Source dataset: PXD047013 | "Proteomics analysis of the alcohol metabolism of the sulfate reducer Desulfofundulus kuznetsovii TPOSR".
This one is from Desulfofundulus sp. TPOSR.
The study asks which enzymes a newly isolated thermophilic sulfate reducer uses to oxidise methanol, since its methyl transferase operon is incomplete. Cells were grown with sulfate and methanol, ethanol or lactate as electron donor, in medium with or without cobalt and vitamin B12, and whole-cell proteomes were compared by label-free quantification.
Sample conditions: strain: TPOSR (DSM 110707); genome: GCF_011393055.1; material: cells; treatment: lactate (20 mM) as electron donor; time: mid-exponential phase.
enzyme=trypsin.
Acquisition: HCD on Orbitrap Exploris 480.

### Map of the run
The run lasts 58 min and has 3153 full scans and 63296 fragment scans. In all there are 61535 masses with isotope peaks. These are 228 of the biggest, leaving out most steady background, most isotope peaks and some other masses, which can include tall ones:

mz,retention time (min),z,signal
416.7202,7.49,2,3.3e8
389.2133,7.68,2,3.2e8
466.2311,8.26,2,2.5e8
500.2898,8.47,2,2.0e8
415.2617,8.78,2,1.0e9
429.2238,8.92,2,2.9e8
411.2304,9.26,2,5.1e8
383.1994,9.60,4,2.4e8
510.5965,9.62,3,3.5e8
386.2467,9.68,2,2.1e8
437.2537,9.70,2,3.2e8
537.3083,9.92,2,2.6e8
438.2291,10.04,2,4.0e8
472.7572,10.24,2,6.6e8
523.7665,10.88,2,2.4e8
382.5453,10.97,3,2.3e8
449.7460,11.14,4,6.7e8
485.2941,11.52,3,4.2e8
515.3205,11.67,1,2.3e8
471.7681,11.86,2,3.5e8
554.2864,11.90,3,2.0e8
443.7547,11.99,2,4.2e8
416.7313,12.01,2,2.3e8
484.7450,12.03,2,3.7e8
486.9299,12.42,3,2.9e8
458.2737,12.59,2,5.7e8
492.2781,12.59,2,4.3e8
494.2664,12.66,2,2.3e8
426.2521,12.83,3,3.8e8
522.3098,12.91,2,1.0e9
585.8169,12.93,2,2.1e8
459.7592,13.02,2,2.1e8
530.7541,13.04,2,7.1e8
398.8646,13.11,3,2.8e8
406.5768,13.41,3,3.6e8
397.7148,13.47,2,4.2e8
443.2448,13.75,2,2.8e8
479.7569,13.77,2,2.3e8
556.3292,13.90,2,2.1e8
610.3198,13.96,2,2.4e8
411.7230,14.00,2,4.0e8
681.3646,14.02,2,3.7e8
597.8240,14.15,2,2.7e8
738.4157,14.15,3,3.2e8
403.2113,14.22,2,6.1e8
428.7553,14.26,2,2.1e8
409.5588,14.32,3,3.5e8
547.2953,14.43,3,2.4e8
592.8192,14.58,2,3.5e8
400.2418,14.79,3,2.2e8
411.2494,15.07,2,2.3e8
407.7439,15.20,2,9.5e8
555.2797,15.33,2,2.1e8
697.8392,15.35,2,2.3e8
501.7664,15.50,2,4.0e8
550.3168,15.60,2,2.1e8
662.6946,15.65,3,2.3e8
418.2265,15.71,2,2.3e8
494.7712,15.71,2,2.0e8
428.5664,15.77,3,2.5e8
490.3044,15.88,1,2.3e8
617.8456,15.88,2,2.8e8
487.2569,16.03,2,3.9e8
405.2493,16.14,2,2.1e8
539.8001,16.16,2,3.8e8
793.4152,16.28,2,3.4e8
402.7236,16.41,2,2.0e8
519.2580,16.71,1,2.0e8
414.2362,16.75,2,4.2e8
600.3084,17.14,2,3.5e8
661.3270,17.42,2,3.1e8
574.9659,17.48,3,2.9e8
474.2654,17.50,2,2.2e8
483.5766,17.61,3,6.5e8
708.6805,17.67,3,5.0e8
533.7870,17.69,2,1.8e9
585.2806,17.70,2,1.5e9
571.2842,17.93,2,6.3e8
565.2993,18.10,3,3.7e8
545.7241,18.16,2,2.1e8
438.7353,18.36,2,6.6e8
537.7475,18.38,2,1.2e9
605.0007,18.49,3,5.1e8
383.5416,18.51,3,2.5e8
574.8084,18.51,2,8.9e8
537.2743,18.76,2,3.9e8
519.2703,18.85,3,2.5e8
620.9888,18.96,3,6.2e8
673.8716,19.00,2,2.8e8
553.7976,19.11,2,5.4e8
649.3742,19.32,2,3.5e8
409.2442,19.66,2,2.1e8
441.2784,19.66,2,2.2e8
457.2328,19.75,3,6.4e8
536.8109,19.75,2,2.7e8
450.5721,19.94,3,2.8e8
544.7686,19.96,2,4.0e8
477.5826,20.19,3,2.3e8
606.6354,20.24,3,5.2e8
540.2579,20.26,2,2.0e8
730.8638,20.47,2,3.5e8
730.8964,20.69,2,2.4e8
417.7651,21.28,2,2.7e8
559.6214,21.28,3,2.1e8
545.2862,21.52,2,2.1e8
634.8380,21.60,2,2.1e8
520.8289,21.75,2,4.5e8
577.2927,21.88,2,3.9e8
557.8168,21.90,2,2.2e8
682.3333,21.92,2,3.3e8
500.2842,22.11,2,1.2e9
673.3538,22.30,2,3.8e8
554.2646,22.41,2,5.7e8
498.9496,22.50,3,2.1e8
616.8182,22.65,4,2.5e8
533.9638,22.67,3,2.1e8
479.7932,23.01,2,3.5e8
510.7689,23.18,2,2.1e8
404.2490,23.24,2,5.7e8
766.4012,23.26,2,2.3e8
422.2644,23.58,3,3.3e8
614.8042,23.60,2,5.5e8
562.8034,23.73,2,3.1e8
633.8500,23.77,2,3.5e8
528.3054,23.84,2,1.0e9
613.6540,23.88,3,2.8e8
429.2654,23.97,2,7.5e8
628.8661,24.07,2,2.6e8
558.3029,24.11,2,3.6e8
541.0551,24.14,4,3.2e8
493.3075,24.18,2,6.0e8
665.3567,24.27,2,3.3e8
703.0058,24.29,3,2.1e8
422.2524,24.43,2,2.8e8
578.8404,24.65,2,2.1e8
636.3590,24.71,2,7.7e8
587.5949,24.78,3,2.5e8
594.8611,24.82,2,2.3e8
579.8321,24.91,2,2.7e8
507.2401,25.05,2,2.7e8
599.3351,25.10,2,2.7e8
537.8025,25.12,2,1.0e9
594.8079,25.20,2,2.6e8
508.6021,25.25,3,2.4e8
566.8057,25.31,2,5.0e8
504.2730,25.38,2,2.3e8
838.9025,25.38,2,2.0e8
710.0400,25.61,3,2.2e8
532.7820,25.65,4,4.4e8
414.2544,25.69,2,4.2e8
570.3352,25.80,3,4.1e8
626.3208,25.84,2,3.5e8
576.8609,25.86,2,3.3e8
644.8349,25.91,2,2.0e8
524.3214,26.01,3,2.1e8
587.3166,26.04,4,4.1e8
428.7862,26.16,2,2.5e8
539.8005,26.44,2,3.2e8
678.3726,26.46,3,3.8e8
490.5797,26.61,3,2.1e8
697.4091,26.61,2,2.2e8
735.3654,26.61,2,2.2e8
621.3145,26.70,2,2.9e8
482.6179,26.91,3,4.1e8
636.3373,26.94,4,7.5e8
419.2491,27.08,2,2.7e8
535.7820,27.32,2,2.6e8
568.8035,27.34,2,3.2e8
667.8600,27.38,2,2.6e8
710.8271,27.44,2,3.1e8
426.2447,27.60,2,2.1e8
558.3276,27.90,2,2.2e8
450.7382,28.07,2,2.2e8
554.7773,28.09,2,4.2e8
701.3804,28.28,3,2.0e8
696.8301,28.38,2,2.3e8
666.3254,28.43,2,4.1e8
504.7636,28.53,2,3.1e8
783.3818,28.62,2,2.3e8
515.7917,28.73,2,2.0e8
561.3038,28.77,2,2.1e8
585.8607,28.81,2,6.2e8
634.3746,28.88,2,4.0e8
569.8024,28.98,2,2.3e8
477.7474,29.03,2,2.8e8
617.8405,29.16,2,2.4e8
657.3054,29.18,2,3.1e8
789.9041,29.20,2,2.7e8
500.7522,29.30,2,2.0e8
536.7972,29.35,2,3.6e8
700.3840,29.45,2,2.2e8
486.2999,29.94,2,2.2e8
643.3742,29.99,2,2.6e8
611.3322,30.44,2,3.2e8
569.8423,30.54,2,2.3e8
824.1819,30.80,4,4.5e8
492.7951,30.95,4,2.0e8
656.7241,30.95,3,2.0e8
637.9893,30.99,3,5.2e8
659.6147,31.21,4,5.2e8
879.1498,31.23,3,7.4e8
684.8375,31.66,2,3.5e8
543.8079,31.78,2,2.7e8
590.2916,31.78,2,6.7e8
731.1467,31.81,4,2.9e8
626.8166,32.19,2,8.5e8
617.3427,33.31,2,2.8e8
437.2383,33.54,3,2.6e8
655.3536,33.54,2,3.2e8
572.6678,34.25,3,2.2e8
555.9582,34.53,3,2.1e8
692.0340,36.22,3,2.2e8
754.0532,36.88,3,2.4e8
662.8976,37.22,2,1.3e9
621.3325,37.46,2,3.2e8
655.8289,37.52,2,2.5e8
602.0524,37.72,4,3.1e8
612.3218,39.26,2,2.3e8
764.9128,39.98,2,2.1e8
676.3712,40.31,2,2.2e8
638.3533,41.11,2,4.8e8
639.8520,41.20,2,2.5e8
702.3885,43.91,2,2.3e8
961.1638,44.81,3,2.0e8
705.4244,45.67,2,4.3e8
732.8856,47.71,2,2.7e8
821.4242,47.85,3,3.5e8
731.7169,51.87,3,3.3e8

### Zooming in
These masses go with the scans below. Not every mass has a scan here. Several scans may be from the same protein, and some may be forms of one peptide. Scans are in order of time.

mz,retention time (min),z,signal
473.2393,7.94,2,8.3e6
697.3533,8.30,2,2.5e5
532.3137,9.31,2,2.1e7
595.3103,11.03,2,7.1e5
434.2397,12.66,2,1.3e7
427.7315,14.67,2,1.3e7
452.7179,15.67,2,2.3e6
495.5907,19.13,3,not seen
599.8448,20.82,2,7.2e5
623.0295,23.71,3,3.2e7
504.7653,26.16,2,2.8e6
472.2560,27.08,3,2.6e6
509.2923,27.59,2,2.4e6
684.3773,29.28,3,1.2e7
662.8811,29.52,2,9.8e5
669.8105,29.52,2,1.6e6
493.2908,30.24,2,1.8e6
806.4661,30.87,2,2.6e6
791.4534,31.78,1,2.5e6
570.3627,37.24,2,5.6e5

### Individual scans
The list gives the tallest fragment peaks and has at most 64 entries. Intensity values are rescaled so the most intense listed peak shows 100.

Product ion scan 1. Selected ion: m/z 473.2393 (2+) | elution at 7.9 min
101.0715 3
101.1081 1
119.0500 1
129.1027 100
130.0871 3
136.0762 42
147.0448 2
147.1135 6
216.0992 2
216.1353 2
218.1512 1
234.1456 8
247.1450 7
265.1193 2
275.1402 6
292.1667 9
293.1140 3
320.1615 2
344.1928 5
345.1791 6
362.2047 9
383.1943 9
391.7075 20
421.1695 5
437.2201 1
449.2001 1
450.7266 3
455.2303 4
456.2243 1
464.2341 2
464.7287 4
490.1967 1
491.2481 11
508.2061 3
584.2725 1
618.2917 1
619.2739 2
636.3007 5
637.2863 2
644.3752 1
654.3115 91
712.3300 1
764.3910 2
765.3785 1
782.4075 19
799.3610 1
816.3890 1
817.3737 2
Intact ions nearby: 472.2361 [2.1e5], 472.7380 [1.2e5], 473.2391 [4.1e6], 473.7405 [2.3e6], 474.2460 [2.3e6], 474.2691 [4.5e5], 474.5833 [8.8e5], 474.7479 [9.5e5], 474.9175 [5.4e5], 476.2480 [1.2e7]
Sequence: YKYEQSK 0.99
Source protein: Translation initiation factor IF-3 (infC, A0A1M6F777, Desulfofundulus thermosubterraneus)
Ion assignments:
imm Q: 101.07
imm K: 101.11
y(1)-H2O: 129.10
y(1)-NH3: 130.09
imm Y: 136.08
y(1): 147.11
internal QS: 216.10
y(2)-H2O: 216.14
y(2): 234.15
internal YE-CO: 265.12
b(2)-NH3: 275.14
b(2): 292.17
internal YE: 293.11
y(3)-H2O: 344.19
y(3)-NH3: 345.18
y(3): 362.20
y(6)-NH3++: 383.19
y(6)++: 391.71
b(3)-H2O: 437.22
b(3): 455.23
p-H2O++: 464.23
p-NH3++: 464.73
y(4): 491.25
internal YEQS: 508.21
b(4): 584.27
y(5)-H2O: 636.30
y(5)-NH3: 637.29
y(5): 654.31
b(5): 712.33
y(6)-H2O: 764.39
y(6)-NH3: 765.38
y(6): 782.41
b(6): 799.36

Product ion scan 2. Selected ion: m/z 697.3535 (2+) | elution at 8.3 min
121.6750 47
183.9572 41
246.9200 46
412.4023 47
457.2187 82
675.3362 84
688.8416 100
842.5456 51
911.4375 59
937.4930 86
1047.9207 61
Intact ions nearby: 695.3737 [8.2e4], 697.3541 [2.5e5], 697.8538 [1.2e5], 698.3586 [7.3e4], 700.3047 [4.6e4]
Sequence: NRADAGAPGTPPGGR 0.60; other 0.40
Source protein: S-layer homology domain-containing protein (SAMN02745219_02076, A0A1M6HQC9, Desulfofundulus thermosubterraneus), if the peptide is right
Ion assignments:
b(4): 457.22
p-NH3++: 688.84
b(10): 911.44
y(11): 937.49

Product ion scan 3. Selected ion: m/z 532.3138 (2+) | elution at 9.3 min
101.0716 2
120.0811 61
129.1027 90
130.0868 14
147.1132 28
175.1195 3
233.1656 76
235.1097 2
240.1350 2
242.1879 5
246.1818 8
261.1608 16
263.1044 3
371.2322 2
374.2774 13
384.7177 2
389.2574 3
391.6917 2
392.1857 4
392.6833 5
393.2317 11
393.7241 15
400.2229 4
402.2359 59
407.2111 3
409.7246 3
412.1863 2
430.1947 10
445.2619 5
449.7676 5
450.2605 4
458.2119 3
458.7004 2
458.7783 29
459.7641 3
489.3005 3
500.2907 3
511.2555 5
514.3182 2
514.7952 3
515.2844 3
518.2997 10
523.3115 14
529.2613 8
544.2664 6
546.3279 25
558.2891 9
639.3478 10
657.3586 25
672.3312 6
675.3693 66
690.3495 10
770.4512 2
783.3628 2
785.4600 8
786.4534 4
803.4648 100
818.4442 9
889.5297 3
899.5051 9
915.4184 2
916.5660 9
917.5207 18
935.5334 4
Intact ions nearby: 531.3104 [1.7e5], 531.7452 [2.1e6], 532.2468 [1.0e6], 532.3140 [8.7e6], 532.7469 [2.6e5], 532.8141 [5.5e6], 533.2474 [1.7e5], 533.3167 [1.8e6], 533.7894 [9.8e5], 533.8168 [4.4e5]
Sequence: FLKEGDKVK 0.99
Source protein: Translation initiation factor IF-3 (infC, A0A1M6F777, Desulfofundulus thermosubterraneus)
Ion assignments:
imm F: 120.08
y(1)-H2O: 129.10
y(1)-NH3: 130.09
y(1): 147.11
a(2): 233.17
internal LK: 242.19
y(2): 246.18
b(2): 261.16
internal LKE: 371.23
y(3): 374.28
b(3): 389.26
y(7)-H2O++: 393.23
y(7)-NH3++: 393.72
internal GDKV: 400.22
y(7)++: 402.24
b(7)++: 409.72
internal KEGD: 430.19
y(8)++: 458.78
y(4): 489.30
b(4)-H2O: 500.29
b(4): 518.30
p-H2O++: 523.31
y(5): 546.33
b(5)-NH3: 558.29
y(6)-H2O: 657.36
b(6)-H2O: 672.33
y(6): 675.37
b(6): 690.35
y(7)-H2O: 785.46
y(7): 803.46
b(7): 818.44
b(8)-H2O: 899.51
b(8): 917.52

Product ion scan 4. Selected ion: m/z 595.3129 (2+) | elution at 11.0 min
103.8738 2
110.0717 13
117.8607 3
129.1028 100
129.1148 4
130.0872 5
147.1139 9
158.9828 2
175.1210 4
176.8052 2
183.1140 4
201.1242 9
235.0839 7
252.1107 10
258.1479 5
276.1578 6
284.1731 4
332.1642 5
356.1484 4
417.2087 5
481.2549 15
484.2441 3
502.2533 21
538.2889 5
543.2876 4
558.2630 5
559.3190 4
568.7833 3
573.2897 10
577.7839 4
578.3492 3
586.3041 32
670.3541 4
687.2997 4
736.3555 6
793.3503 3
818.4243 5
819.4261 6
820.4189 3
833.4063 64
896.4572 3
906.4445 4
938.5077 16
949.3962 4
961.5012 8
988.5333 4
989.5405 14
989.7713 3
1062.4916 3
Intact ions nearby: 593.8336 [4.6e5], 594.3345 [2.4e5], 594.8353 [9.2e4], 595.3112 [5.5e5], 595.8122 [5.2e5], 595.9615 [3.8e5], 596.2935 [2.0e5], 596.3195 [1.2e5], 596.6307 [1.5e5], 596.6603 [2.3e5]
Sequence: EVKPYAPEEK 0.99
Source protein: S-layer homology domain-containing protein (SAMN02745219_02076, A0A1M6HQC9, Desulfofundulus thermosubterraneus)
Ion assignments:
y(1)-H2O: 129.10
y(1)-NH3: 130.09
y(1): 147.11
a(2): 201.12
y(2)-H2O: 258.15
y(2): 276.16
internal PYA: 332.16
internal PEE: 356.15
y(7)++: 417.21
y(8)++: 481.25
y(4)-H2O: 484.24
y(4): 502.25
internal PYAPE: 558.26
y(5): 573.29
p-H2O++: 586.30
b(6)-H2O: 670.35
internal PYAPEE: 687.30
y(6): 736.36
y(7): 833.41
b(8)-H2O: 896.46
y(8): 961.50

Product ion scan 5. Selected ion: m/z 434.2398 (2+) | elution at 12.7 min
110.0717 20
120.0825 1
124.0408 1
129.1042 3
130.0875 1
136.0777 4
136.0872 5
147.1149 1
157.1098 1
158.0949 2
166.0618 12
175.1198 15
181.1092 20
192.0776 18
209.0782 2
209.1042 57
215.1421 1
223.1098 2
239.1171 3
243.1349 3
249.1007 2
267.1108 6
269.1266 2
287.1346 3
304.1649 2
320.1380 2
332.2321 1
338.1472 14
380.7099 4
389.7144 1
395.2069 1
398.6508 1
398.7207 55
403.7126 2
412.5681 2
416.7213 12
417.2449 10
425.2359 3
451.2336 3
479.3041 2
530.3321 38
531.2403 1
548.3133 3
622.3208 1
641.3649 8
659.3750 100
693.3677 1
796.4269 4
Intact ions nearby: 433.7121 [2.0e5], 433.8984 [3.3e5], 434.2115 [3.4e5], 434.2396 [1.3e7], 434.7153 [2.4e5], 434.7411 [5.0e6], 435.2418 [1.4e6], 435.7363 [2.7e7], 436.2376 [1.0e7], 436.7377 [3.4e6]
Sequence: AHEIIER 0.95
Source protein: Bifunctional protein PyrR (pyrR, A0A1M6BTN6, Desulfofundulus thermosubterraneus)
Ion assignments:
imm H: 110.07
y(1)-H2O: 157.11
y(1)-NH3: 158.09
y(1): 175.12
a(2): 181.11
b(2): 209.10
internal EI-CO: 215.14
internal HE-CO: 239.12
internal EI: 243.13
internal HE-H2O: 249.10
internal HE: 267.11
y(2)-NH3: 287.13
y(2): 304.16
b(3)-H2O: 320.14
b(3): 338.15
y(6)-H2O++: 389.71
y(6)++: 398.72
y(3): 417.24
p-H2O++: 425.24
b(4): 451.23
y(4): 530.33
y(5)-H2O: 641.36
y(5): 659.38
y(6): 796.43

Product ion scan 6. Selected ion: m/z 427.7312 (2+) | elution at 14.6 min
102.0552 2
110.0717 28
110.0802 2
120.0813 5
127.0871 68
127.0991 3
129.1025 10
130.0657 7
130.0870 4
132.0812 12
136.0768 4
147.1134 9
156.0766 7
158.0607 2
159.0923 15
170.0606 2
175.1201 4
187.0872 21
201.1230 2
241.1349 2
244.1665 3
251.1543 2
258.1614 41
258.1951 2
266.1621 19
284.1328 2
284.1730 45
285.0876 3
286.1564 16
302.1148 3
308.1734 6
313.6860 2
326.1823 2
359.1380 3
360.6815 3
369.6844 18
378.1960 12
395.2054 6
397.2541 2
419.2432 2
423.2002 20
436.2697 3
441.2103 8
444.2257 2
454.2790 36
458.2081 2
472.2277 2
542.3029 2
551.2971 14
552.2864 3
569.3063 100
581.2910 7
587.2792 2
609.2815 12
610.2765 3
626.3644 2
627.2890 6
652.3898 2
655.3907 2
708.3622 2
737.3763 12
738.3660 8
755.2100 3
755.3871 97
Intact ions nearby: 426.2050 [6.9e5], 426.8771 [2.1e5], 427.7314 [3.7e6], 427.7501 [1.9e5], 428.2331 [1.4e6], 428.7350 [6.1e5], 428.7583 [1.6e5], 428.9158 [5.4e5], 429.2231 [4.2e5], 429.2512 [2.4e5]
Sequence: VWDGIHK 0.99
Source protein: Phosphoribosylformylglycinamidine synthase subunit PurL (purL, A0A1M6J4M5, Desulfofundulus thermosubterraneus)
Ion assignments:
imm H: 110.07
y(1)-H2O: 129.10
y(1)-NH3: 130.09
y(1): 147.11
imm W: 159.09
a(2): 258.16
y(2)-H2O: 266.16
y(2): 284.17
b(2): 286.16
internal WD: 302.11
internal GIH: 308.17
internal WDG: 359.14
y(6)-NH3++: 369.68
y(6)++: 378.20
y(3): 397.25
internal DGIH: 423.20
y(4)-H2O: 436.27
y(4): 454.28
b(4): 458.21
y(5)-H2O: 551.30
y(5): 569.31
y(6)-H2O: 737.38
y(6)-NH3: 738.37
y(6): 755.39

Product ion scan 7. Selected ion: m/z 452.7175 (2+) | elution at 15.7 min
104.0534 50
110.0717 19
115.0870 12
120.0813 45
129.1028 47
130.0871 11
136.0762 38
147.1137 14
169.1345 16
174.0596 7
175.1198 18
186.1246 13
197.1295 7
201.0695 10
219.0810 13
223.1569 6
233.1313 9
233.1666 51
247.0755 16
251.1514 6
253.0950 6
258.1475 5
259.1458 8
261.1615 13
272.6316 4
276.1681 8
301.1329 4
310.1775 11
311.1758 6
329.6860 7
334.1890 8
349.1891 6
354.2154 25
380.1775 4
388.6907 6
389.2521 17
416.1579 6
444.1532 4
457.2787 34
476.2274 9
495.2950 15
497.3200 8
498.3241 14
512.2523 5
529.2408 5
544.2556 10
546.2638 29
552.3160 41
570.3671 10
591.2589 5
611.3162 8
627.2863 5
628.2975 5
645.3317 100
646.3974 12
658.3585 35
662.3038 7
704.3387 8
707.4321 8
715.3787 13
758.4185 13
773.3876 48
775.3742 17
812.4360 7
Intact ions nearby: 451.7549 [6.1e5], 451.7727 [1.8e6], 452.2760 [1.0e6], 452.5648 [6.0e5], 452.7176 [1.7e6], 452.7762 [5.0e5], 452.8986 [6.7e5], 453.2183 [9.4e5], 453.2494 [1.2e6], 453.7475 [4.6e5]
Sequence: MDYGKYK 0.95
Source protein: Translation initiation factor IF-3 (infC, A0A1M6F777, Desulfofundulus thermosubterraneus)
Ion assignments:
imm M: 104.05
y(1)-H2O: 129.10
y(1)-NH3: 130.09
imm Y: 136.08
y(1): 147.11
a(2): 219.08
b(2): 247.08
y(2): 310.18
y(5)++: 329.69
internal YGK: 349.19
y(4): 495.30
internal YGKY: 512.25
y(5): 658.36
y(6): 773.39

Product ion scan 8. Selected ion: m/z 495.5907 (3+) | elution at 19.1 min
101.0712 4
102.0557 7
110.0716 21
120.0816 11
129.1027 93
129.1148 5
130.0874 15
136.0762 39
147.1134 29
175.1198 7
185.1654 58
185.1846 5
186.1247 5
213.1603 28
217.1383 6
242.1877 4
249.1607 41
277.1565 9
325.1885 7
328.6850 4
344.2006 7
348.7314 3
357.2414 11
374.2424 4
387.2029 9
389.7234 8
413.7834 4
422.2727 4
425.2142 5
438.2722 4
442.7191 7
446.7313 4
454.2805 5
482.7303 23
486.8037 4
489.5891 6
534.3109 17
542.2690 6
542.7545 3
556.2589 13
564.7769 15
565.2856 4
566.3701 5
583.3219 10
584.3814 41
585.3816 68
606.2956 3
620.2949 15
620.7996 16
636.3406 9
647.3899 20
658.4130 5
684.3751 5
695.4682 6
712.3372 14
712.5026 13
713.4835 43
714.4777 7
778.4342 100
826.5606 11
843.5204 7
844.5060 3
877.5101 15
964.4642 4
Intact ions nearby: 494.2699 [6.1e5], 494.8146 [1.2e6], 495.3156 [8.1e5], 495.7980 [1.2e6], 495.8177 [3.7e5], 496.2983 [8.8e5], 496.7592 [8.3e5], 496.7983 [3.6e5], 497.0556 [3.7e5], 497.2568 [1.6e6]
Sequence: RPSIEEHDFQVK 0.99
Source protein: Translation initiation factor IF-3 (infC, A0A1M6F777, Desulfofundulus thermosubterraneus)
Ion assignments:
imm Q: 101.07
imm E: 102.06
imm H: 110.07
imm F: 120.08
y(1)-H2O: 129.10
a(1): 129.11
y(1)-NH3: 130.09
y(1): 147.11
y(3): 374.24
y(6)++: 387.20
b(7)++: 425.21
y(7)-H2O++: 442.72
b(4): 454.28
b(8)++: 482.73
p-H2O+++: 489.59
b(9)++: 556.26
b(5): 583.32
b(10)++: 620.29
b(10)++ iso1: 620.80
y(5): 636.34
b(8): 964.46

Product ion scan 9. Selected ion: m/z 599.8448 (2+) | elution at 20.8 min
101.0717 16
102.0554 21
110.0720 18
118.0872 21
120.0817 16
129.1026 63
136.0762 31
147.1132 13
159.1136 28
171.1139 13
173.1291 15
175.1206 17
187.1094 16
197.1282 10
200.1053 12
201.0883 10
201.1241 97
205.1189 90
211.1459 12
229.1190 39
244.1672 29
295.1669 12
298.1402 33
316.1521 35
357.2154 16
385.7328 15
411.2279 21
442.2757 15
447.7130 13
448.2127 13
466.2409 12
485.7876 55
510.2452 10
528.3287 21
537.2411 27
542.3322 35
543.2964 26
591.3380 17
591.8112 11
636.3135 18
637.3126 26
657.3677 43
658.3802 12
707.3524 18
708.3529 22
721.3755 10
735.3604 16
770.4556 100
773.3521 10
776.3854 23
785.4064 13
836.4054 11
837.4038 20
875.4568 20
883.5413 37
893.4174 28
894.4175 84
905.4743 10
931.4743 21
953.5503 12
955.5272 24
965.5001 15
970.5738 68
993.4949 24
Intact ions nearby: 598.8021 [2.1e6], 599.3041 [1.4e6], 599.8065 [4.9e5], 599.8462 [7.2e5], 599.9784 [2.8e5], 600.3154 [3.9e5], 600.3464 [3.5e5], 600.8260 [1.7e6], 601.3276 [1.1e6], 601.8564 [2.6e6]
Sequence: DLSIIERQPK 0.99
Source protein: Translation initiation factor IF-3 (infC, A0A1M6F777, Desulfofundulus thermosubterraneus)
Ion assignments:
imm Q: 101.07
imm E: 102.06
y(1)-H2O: 129.10
y(1): 147.11
a(2): 201.12
b(2): 229.12
y(2): 244.17
b(3)-H2O: 298.14
b(3): 316.15
y(6)++: 385.73
b(4)-H2O: 411.23
y(7)++: 442.28
y(8)++: 485.79
y(4): 528.33
y(9)++: 542.33
p-NH3++: 591.34
y(5): 657.37
y(6): 770.46
y(7): 883.54
y(8)-NH3: 953.55
b(8): 955.53
y(8): 970.57

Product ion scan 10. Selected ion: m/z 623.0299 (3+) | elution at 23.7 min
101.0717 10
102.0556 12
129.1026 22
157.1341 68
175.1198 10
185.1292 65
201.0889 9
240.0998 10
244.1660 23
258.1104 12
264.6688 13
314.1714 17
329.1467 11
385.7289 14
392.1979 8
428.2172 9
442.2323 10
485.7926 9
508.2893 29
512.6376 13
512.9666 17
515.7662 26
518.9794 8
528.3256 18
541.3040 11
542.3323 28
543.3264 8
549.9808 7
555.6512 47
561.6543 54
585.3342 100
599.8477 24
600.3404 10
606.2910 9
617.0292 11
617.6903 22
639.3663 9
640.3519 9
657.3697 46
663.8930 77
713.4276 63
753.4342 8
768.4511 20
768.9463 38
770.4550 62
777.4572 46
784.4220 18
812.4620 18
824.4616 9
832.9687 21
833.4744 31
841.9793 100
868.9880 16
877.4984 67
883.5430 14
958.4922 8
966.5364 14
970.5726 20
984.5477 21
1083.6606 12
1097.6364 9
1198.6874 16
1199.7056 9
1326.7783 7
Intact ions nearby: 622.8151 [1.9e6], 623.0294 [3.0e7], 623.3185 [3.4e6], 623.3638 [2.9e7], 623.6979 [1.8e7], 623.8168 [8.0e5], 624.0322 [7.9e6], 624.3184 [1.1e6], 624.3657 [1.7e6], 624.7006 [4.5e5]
Against scan 9, this peptide measures about 668.39 Da heavier. The peaks in common include that scan's y(4), y(5), y(6), y(6)++, y(7), y(8), y(8)++ and y(9)++. Shifted by that mass: scan 9's b(3) to 984.55 (b(9) here).
Sequence: LAEQVKDLSIIERQPK 0.99
Source protein: Translation initiation factor IF-3 (infC, A0A1M6F777, Desulfofundulus thermosubterraneus)
Ion assignments:
imm Q: 101.07
imm E: 102.06
y(1)-H2O: 129.10
a(2): 157.13
b(2): 185.13
internal AE: 201.09
internal EQ-H2O: 240.10
y(2): 244.17
internal EQ: 258.11
y(4)++: 264.67
b(3): 314.17
internal AEQ: 329.15
y(6)++: 385.73
internal AEQV: 428.22
b(4): 442.23
y(8)++: 485.79
y(4): 528.33
b(5): 541.30
y(9)++: 542.33
y(14)+++: 561.65
y(15)+++: 585.33
y(10)++: 599.85
p-H2O+++: 617.03
y(5)-H2O: 639.37
y(5)-NH3: 640.35
y(5): 657.37
y(11)++: 663.89
y(12)++: 713.43
y(6)-NH3: 753.43
y(13)-H2O++: 768.45
y(13)-NH3++: 768.95
y(6): 770.46
y(13)++: 777.46
b(7): 784.42
b(14)++: 812.46
y(14)-H2O++: 832.97
y(14)-NH3++: 833.47
y(14)++: 841.98
y(15)-NH3++: 868.99
y(15)++: 877.50
y(7): 883.54
b(9)-H2O: 966.54
y(8): 970.57
b(9): 984.55
y(9): 1083.66
b(10): 1097.64
y(10): 1198.69
y(11): 1326.78

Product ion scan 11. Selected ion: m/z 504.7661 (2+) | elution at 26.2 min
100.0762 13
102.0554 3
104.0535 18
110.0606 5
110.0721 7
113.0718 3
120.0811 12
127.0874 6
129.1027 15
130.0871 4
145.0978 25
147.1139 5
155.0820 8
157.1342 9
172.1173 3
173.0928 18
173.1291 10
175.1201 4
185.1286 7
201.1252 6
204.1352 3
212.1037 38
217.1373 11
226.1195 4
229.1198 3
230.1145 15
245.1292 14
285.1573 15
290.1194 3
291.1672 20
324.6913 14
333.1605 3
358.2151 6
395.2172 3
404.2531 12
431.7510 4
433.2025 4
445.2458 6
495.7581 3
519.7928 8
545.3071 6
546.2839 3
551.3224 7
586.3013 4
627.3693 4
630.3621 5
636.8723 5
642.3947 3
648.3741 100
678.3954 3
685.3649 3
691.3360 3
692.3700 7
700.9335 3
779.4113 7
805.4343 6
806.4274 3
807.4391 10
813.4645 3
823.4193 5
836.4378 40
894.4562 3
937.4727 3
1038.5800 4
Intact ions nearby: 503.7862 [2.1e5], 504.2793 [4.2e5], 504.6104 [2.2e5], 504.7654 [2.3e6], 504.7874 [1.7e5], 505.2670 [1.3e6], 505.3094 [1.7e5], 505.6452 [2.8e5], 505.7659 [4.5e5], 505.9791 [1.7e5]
Sequence: ATGMPFISGK 0.99
Source protein: Phosphoribosylformylglycinamidine synthase subunit PurL (purL, A0A1M6J4M5, Desulfofundulus thermosubterraneus)
Ion assignments:
imm M: 104.05
imm F: 120.08
y(1)-H2O: 129.10
y(1)-NH3: 130.09
a(2): 145.10
y(1): 147.11
b(2)-H2O: 155.08
b(2): 173.09
internal IS-CO: 173.13
internal IS: 201.13
y(2): 204.14
b(3)-H2O: 212.10
b(3): 230.11
internal PF: 245.13
internal TGM: 290.12
y(3): 291.17
y(6)++: 324.69
internal PFI: 358.22
y(4): 404.25
internal PFIS: 445.25
p-H2O++: 495.76
y(5): 551.32
y(6)-H2O: 630.36
y(6): 648.37
y(7): 779.41
y(8): 836.44

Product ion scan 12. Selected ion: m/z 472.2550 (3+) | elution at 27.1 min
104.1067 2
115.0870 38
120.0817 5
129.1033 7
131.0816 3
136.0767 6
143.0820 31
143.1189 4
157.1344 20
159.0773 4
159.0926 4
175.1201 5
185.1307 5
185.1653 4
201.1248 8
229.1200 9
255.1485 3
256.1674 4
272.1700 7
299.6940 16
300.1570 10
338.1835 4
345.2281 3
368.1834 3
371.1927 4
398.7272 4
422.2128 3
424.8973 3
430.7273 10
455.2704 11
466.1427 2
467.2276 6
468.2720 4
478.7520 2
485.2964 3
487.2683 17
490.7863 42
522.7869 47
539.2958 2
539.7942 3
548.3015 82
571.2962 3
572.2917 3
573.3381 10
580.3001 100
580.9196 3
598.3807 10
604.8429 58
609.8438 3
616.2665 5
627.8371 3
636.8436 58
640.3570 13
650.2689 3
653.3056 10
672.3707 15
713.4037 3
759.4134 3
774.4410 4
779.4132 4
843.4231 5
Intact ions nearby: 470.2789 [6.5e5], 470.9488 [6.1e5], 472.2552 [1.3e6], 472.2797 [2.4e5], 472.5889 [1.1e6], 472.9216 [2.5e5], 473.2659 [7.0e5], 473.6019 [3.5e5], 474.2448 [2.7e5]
Sequence: AALDAIM[+15.9949]DLGRPR 0.99
Source protein: Bifunctional protein PyrR (pyrR, A0A1M6BTN6, Desulfofundulus thermosubterraneus)
Ion assignments:
a(2): 115.09
b(2): 143.08
internal AL-CO: 157.13
y(1): 175.12
internal AL: 185.13
internal LD-CO: 201.12
internal LD: 229.12
y(2)-NH3: 255.15
b(3): 256.17
y(2): 272.17
y(5)++: 299.69
internal ALD: 300.16
b(4): 371.19
y(7)-CH4SO++: 398.73
y(7)-NH3++: 422.21
y(11)+++: 424.90
y(7)++: 430.73
y(8)-CH4SO++: 455.27
y(4)-NH3: 468.27
y(8)-NH3++: 478.75
y(4): 485.30
y(8)++: 487.27
y(9)-CH4SO++: 490.79
y(9)++: 522.79
y(10)-CH4SO++: 548.30
y(10)-H2O++: 571.30
b(11)++: 572.29
y(10)++: 580.30
y(5): 598.38
y(11)-CH4SO++: 604.84
y(11)-H2O++: 627.84
y(11)++: 636.84
y(6): 713.40
y(7)-NH3: 843.42

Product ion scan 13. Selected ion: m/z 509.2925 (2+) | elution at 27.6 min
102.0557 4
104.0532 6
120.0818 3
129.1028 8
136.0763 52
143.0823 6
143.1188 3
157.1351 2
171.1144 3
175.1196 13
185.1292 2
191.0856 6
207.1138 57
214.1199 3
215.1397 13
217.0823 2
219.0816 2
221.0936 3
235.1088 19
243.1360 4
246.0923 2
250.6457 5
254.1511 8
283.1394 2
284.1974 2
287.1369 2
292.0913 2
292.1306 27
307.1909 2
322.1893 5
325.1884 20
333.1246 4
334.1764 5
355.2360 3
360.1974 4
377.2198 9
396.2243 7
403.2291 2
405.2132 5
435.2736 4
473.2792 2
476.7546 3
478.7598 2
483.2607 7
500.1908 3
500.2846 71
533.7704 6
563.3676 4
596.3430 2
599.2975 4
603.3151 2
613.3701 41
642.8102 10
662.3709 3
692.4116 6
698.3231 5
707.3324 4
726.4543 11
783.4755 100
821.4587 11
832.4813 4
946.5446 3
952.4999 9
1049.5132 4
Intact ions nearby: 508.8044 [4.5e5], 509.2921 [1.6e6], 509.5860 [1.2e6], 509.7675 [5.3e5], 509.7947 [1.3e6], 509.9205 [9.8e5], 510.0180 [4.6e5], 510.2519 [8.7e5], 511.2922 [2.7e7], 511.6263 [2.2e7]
Sequence: AYGLLPVER 0.50; AYGILPVER 0.50
Source protein: Phosphoribosylformylglycinamidine synthase subunit PurL (purL, A0A1M6J4M5, Desulfofundulus thermosubterraneus)
Ion assignments for the first candidate:
imm E: 102.06
imm Y: 136.08
internal GL-CO: 143.12
internal GL: 171.11
y(1): 175.12
a(2): 207.11
internal YG: 221.09
b(2): 235.11
y(4)++: 250.65
internal GLL: 284.20
y(2)-NH3: 287.14
b(3): 292.13
y(5)++: 307.19
internal YGL: 334.18
a(4): 377.22
y(3): 403.23
b(4): 405.21
y(4)-NH3: 483.26
y(4): 500.28
y(5)-NH3: 596.34
y(5): 613.37
y(6): 726.45
y(7): 783.48
y(8): 946.54

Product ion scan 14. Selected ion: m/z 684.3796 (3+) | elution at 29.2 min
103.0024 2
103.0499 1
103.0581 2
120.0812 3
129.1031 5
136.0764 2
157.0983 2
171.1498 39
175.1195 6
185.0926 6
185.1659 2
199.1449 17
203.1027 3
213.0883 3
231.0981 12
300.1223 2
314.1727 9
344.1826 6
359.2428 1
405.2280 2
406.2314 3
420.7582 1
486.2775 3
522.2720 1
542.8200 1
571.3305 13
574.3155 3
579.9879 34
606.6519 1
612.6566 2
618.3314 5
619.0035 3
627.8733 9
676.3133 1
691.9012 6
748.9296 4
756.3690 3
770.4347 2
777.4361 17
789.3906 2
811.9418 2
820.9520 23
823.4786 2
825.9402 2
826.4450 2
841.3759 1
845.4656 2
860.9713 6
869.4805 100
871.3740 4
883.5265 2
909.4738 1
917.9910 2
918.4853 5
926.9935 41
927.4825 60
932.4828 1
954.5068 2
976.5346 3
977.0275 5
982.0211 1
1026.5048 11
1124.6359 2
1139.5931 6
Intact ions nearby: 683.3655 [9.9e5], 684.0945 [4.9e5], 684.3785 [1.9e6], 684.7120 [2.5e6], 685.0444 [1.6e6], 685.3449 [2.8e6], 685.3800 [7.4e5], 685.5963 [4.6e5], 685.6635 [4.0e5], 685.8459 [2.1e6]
Sequence: VVDPSGNQLGIMPVREALR 0.99
Source protein: Translation initiation factor IF-3 (infC, A0A1M6F777, Desulfofundulus thermosubterraneus)
Ion assignments:
internal PS-CO: 157.10
a(2): 171.15
y(1): 175.12
internal PS: 185.09
b(2): 199.14
internal DP: 213.09
internal DPS: 300.12
b(3): 314.17
y(3): 359.24
y(7)++: 420.76
y(8)++: 486.28
y(9)++: 542.82
y(10)++: 571.33
y(16)+++: 579.99
y(17)+++: 618.33
y(11)++: 627.87
y(12)++: 691.90
y(13)++: 748.93
y(14)++: 777.44
y(15)-H2O++: 811.94
y(15)++: 820.95
y(7)-NH3: 823.48
y(16)-NH3++: 860.97
y(16)++: 869.48
y(17)-H2O++: 917.99
y(17)-NH3++: 918.49
y(17)++: 926.99
y(18)++: 976.53
y(18)++ iso1: 977.03
y(10)-NH3: 1124.64

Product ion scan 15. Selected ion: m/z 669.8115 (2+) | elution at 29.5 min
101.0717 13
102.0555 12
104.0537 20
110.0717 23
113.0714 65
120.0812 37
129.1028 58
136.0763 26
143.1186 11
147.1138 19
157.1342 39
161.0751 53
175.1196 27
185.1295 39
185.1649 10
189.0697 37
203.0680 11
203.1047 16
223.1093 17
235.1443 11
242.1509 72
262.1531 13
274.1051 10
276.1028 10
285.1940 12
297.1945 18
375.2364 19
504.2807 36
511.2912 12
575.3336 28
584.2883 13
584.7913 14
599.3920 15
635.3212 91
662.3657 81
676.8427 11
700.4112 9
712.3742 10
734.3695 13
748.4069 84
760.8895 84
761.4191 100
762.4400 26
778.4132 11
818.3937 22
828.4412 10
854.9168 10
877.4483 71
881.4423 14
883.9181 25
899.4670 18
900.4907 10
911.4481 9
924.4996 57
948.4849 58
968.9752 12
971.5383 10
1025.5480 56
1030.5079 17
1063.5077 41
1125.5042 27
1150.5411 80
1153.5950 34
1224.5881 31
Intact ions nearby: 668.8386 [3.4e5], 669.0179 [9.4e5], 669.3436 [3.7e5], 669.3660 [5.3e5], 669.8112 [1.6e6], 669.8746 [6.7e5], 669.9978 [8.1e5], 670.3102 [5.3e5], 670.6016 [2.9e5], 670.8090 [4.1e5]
Sequence: GMSDAELMELSR 0.99
Source protein: Phosphoribosylformylglycinamidine synthase subunit PurL (purL, A0A1M6J4M5, Desulfofundulus thermosubterraneus)
Ion assignments:
imm E: 102.06
imm M: 104.05
a(2): 161.08
y(1): 175.12
b(2): 189.07
y(2): 262.15
internal SDA: 274.11
b(3): 276.10
y(3): 375.24
y(4): 504.28
y(5): 635.32
y(6): 748.41
y(7): 877.45
y(8): 948.48
y(9): 1063.51
y(10): 1150.54

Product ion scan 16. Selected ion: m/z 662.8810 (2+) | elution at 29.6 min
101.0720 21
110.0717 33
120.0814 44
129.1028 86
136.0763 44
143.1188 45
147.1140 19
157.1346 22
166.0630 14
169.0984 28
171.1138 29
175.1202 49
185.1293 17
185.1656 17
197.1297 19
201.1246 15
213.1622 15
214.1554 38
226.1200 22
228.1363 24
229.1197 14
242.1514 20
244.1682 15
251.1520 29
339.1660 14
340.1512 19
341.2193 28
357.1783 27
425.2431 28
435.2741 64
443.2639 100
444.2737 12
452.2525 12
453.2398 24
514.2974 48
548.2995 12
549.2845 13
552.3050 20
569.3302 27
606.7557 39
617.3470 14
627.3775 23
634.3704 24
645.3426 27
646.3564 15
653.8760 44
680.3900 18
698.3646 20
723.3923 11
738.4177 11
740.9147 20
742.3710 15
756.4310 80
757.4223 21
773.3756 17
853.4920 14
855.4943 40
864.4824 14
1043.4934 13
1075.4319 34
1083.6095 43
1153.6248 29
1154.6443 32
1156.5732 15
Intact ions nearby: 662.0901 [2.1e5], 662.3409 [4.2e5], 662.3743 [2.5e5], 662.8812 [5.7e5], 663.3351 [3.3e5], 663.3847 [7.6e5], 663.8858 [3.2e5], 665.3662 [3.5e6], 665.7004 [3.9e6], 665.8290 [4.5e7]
Sequence: QLDLVEIAPQAK 0.99
Source protein: Translation initiation factor IF-3 (infC, A0A1M6F777, Desulfofundulus thermosubterraneus)
Ion assignments:
a(1): 101.07
y(1)-H2O: 129.10
y(1): 147.11
y(2)-NH3: 201.12
a(2): 214.16
b(2): 242.15
b(3)-H2O: 339.17
b(3)-NH3: 340.15
b(3): 357.18
y(4): 443.26
b(4)-H2O: 452.25
b(4)-NH3: 453.24
y(5): 514.30
b(5)-NH3: 552.31
b(5): 569.33
y(6): 627.38
p-H2O++: 653.88
b(6): 698.36
y(7)-H2O: 738.42
y(7): 756.43
y(8): 855.49
b(8)-H2O: 864.48
y(10): 1083.61

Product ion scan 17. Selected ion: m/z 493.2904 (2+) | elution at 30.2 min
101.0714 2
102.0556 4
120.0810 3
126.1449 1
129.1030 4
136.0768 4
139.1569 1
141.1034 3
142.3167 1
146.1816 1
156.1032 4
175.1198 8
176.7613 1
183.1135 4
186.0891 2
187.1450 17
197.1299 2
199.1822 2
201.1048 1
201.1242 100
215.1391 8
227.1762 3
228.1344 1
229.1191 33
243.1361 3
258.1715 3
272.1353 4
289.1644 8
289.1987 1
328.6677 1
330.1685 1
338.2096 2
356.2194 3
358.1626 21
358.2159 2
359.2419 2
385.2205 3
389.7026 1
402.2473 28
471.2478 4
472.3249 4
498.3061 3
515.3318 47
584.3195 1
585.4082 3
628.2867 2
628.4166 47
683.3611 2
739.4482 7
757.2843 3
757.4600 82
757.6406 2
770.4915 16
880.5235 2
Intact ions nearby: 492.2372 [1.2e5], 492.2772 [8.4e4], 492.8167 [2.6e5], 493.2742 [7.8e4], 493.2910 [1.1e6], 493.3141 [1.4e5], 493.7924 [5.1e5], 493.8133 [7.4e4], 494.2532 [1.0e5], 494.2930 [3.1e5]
Sequence: DIEIILNR 0.99
Source protein: Phosphoribosylformylglycinamidine synthase subunit PurL (purL, A0A1M6J4M5, Desulfofundulus thermosubterraneus)
Ion assignments:
imm E: 102.06
y(1): 175.12
internal II-CO: 199.18
a(2): 201.12
internal IE-CO: 215.14
internal II: 227.18
internal LN: 228.13
b(2): 229.12
internal IE: 243.14
y(4)++: 258.17
y(2)-NH3: 272.14
y(2): 289.16
a(3): 330.17
internal IEI-H2O: 338.21
internal IEI: 356.22
b(3): 358.16
y(3)-NH3: 385.22
y(3): 402.25
b(4): 471.25
y(4)-NH3: 498.31
y(4): 515.33
y(5): 628.42
y(6)-H2O: 739.45
y(6): 757.46

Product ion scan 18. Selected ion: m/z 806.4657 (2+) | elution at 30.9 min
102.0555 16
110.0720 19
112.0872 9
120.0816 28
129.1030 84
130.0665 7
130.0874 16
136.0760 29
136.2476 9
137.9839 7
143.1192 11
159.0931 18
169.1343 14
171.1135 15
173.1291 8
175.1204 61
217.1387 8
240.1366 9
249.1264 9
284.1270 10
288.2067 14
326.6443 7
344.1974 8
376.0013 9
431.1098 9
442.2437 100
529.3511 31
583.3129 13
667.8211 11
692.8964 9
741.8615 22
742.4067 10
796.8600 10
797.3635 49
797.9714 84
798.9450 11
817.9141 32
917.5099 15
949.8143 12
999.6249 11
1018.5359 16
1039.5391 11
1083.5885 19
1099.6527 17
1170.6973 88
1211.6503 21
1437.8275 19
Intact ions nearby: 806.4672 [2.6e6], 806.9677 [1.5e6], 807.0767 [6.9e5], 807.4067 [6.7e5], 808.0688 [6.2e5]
Sequence: RVADAVLAASEAGLIR 0.90
Source protein: Phosphoribosylformylglycinamidine synthase subunit PurL (purL, A0A1M6J4M5, Desulfofundulus thermosubterraneus)
Ion assignments:
imm E: 102.06
imm R-NH3: 112.09
y(1): 175.12
y(2): 288.21
b(4): 442.24
y(5): 529.35
b(11): 1083.59
y(11): 1099.65
y(12): 1170.70
b(13): 1211.65
b(15): 1437.83

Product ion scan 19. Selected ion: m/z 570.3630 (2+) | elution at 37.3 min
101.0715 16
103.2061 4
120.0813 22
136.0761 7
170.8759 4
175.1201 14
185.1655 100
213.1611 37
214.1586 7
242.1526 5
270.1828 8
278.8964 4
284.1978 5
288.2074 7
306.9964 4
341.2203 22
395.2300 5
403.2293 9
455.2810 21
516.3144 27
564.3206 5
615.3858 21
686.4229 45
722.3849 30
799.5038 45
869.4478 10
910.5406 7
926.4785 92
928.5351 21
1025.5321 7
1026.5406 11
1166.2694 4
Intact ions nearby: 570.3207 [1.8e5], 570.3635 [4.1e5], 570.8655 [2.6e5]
Sequence: VIQLAVLIDR 0.99
Source protein: Bifunctional protein PyrR (pyrR, A0A1M6BTN6, Desulfofundulus thermosubterraneus)
Ion assignments:
imm Q: 101.07
y(1): 175.12
a(2): 185.17
b(2): 213.16
internal IQ: 242.15
internal LAV: 284.20
b(3): 341.22
y(3): 403.23
y(8)-H2O++: 455.28
y(4): 516.31
y(5): 615.39
y(6): 686.42
y(7): 799.50
y(8)-NH3: 910.54

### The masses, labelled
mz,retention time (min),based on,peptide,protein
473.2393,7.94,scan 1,YKYEQSK,infC
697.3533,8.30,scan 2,NRADAGAPGTPPGGR (uncertain),"S-layer homology domain-containing protein (A0A1M6HQC9), if the peptide is right"
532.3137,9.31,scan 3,FLKEGDKVK,infC
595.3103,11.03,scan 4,EVKPYAPEEK,S-layer homology domain-containing protein (A0A1M6HQC9)
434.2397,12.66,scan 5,AHEIIER,pyrR
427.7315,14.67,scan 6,VWDGIHK,purL
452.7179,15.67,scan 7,MDYGKYK,infC
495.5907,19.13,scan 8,RPSIEEHDFQVK,infC
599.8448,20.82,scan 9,DLSIIERQPK,infC
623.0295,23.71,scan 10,LAEQVKDLSIIERQPK,infC
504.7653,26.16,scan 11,ATGMPFISGK,purL
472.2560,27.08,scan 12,AALDAIM[+15.9949]DLGRPR,pyrR
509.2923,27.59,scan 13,AYGLLPVER (I or L uncertain),purL
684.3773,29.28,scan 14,VVDPSGNQLGIMPVREALR,infC
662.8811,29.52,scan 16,QLDLVEIAPQAK,infC
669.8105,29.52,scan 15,GMSDAELMELSR,purL
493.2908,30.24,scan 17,DIEIILNR,purL
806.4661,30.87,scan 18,RVADAVLAASEAGLIR,purL
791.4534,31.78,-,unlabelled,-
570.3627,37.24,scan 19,VIQLAVLIDR,pyrR

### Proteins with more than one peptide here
- Scans 1, 3, 7, 8, 9, 10, 14 and 16: 8 peptides of Translation initiation factor IF-3 (infC, A0A1M6F777, Desulfofundulus thermosubterraneus). These scans cover residues 32-50, 56-67, 74-85, 105-116, 123-131 and 154-169 of its 204 residues.
- Scans 5, 12 and 19: 3 peptides of Bifunctional protein PyrR (pyrR, A0A1M6BTN6, Desulfofundulus thermosubterraneus). These scans cover residues 21-27 and 114-136 of its 179 residues.
- Scans 6, 11, 13, 15, 17 and 18: 6 peptides of Phosphoribosylformylglycinamidine synthase subunit PurL (purL, A0A1M6J4M5, Desulfofundulus thermosubterraneus). These scans cover residues 132-139, 173-184, 386-394, 450-465, 729-738 and 823-829 of its 957 residues.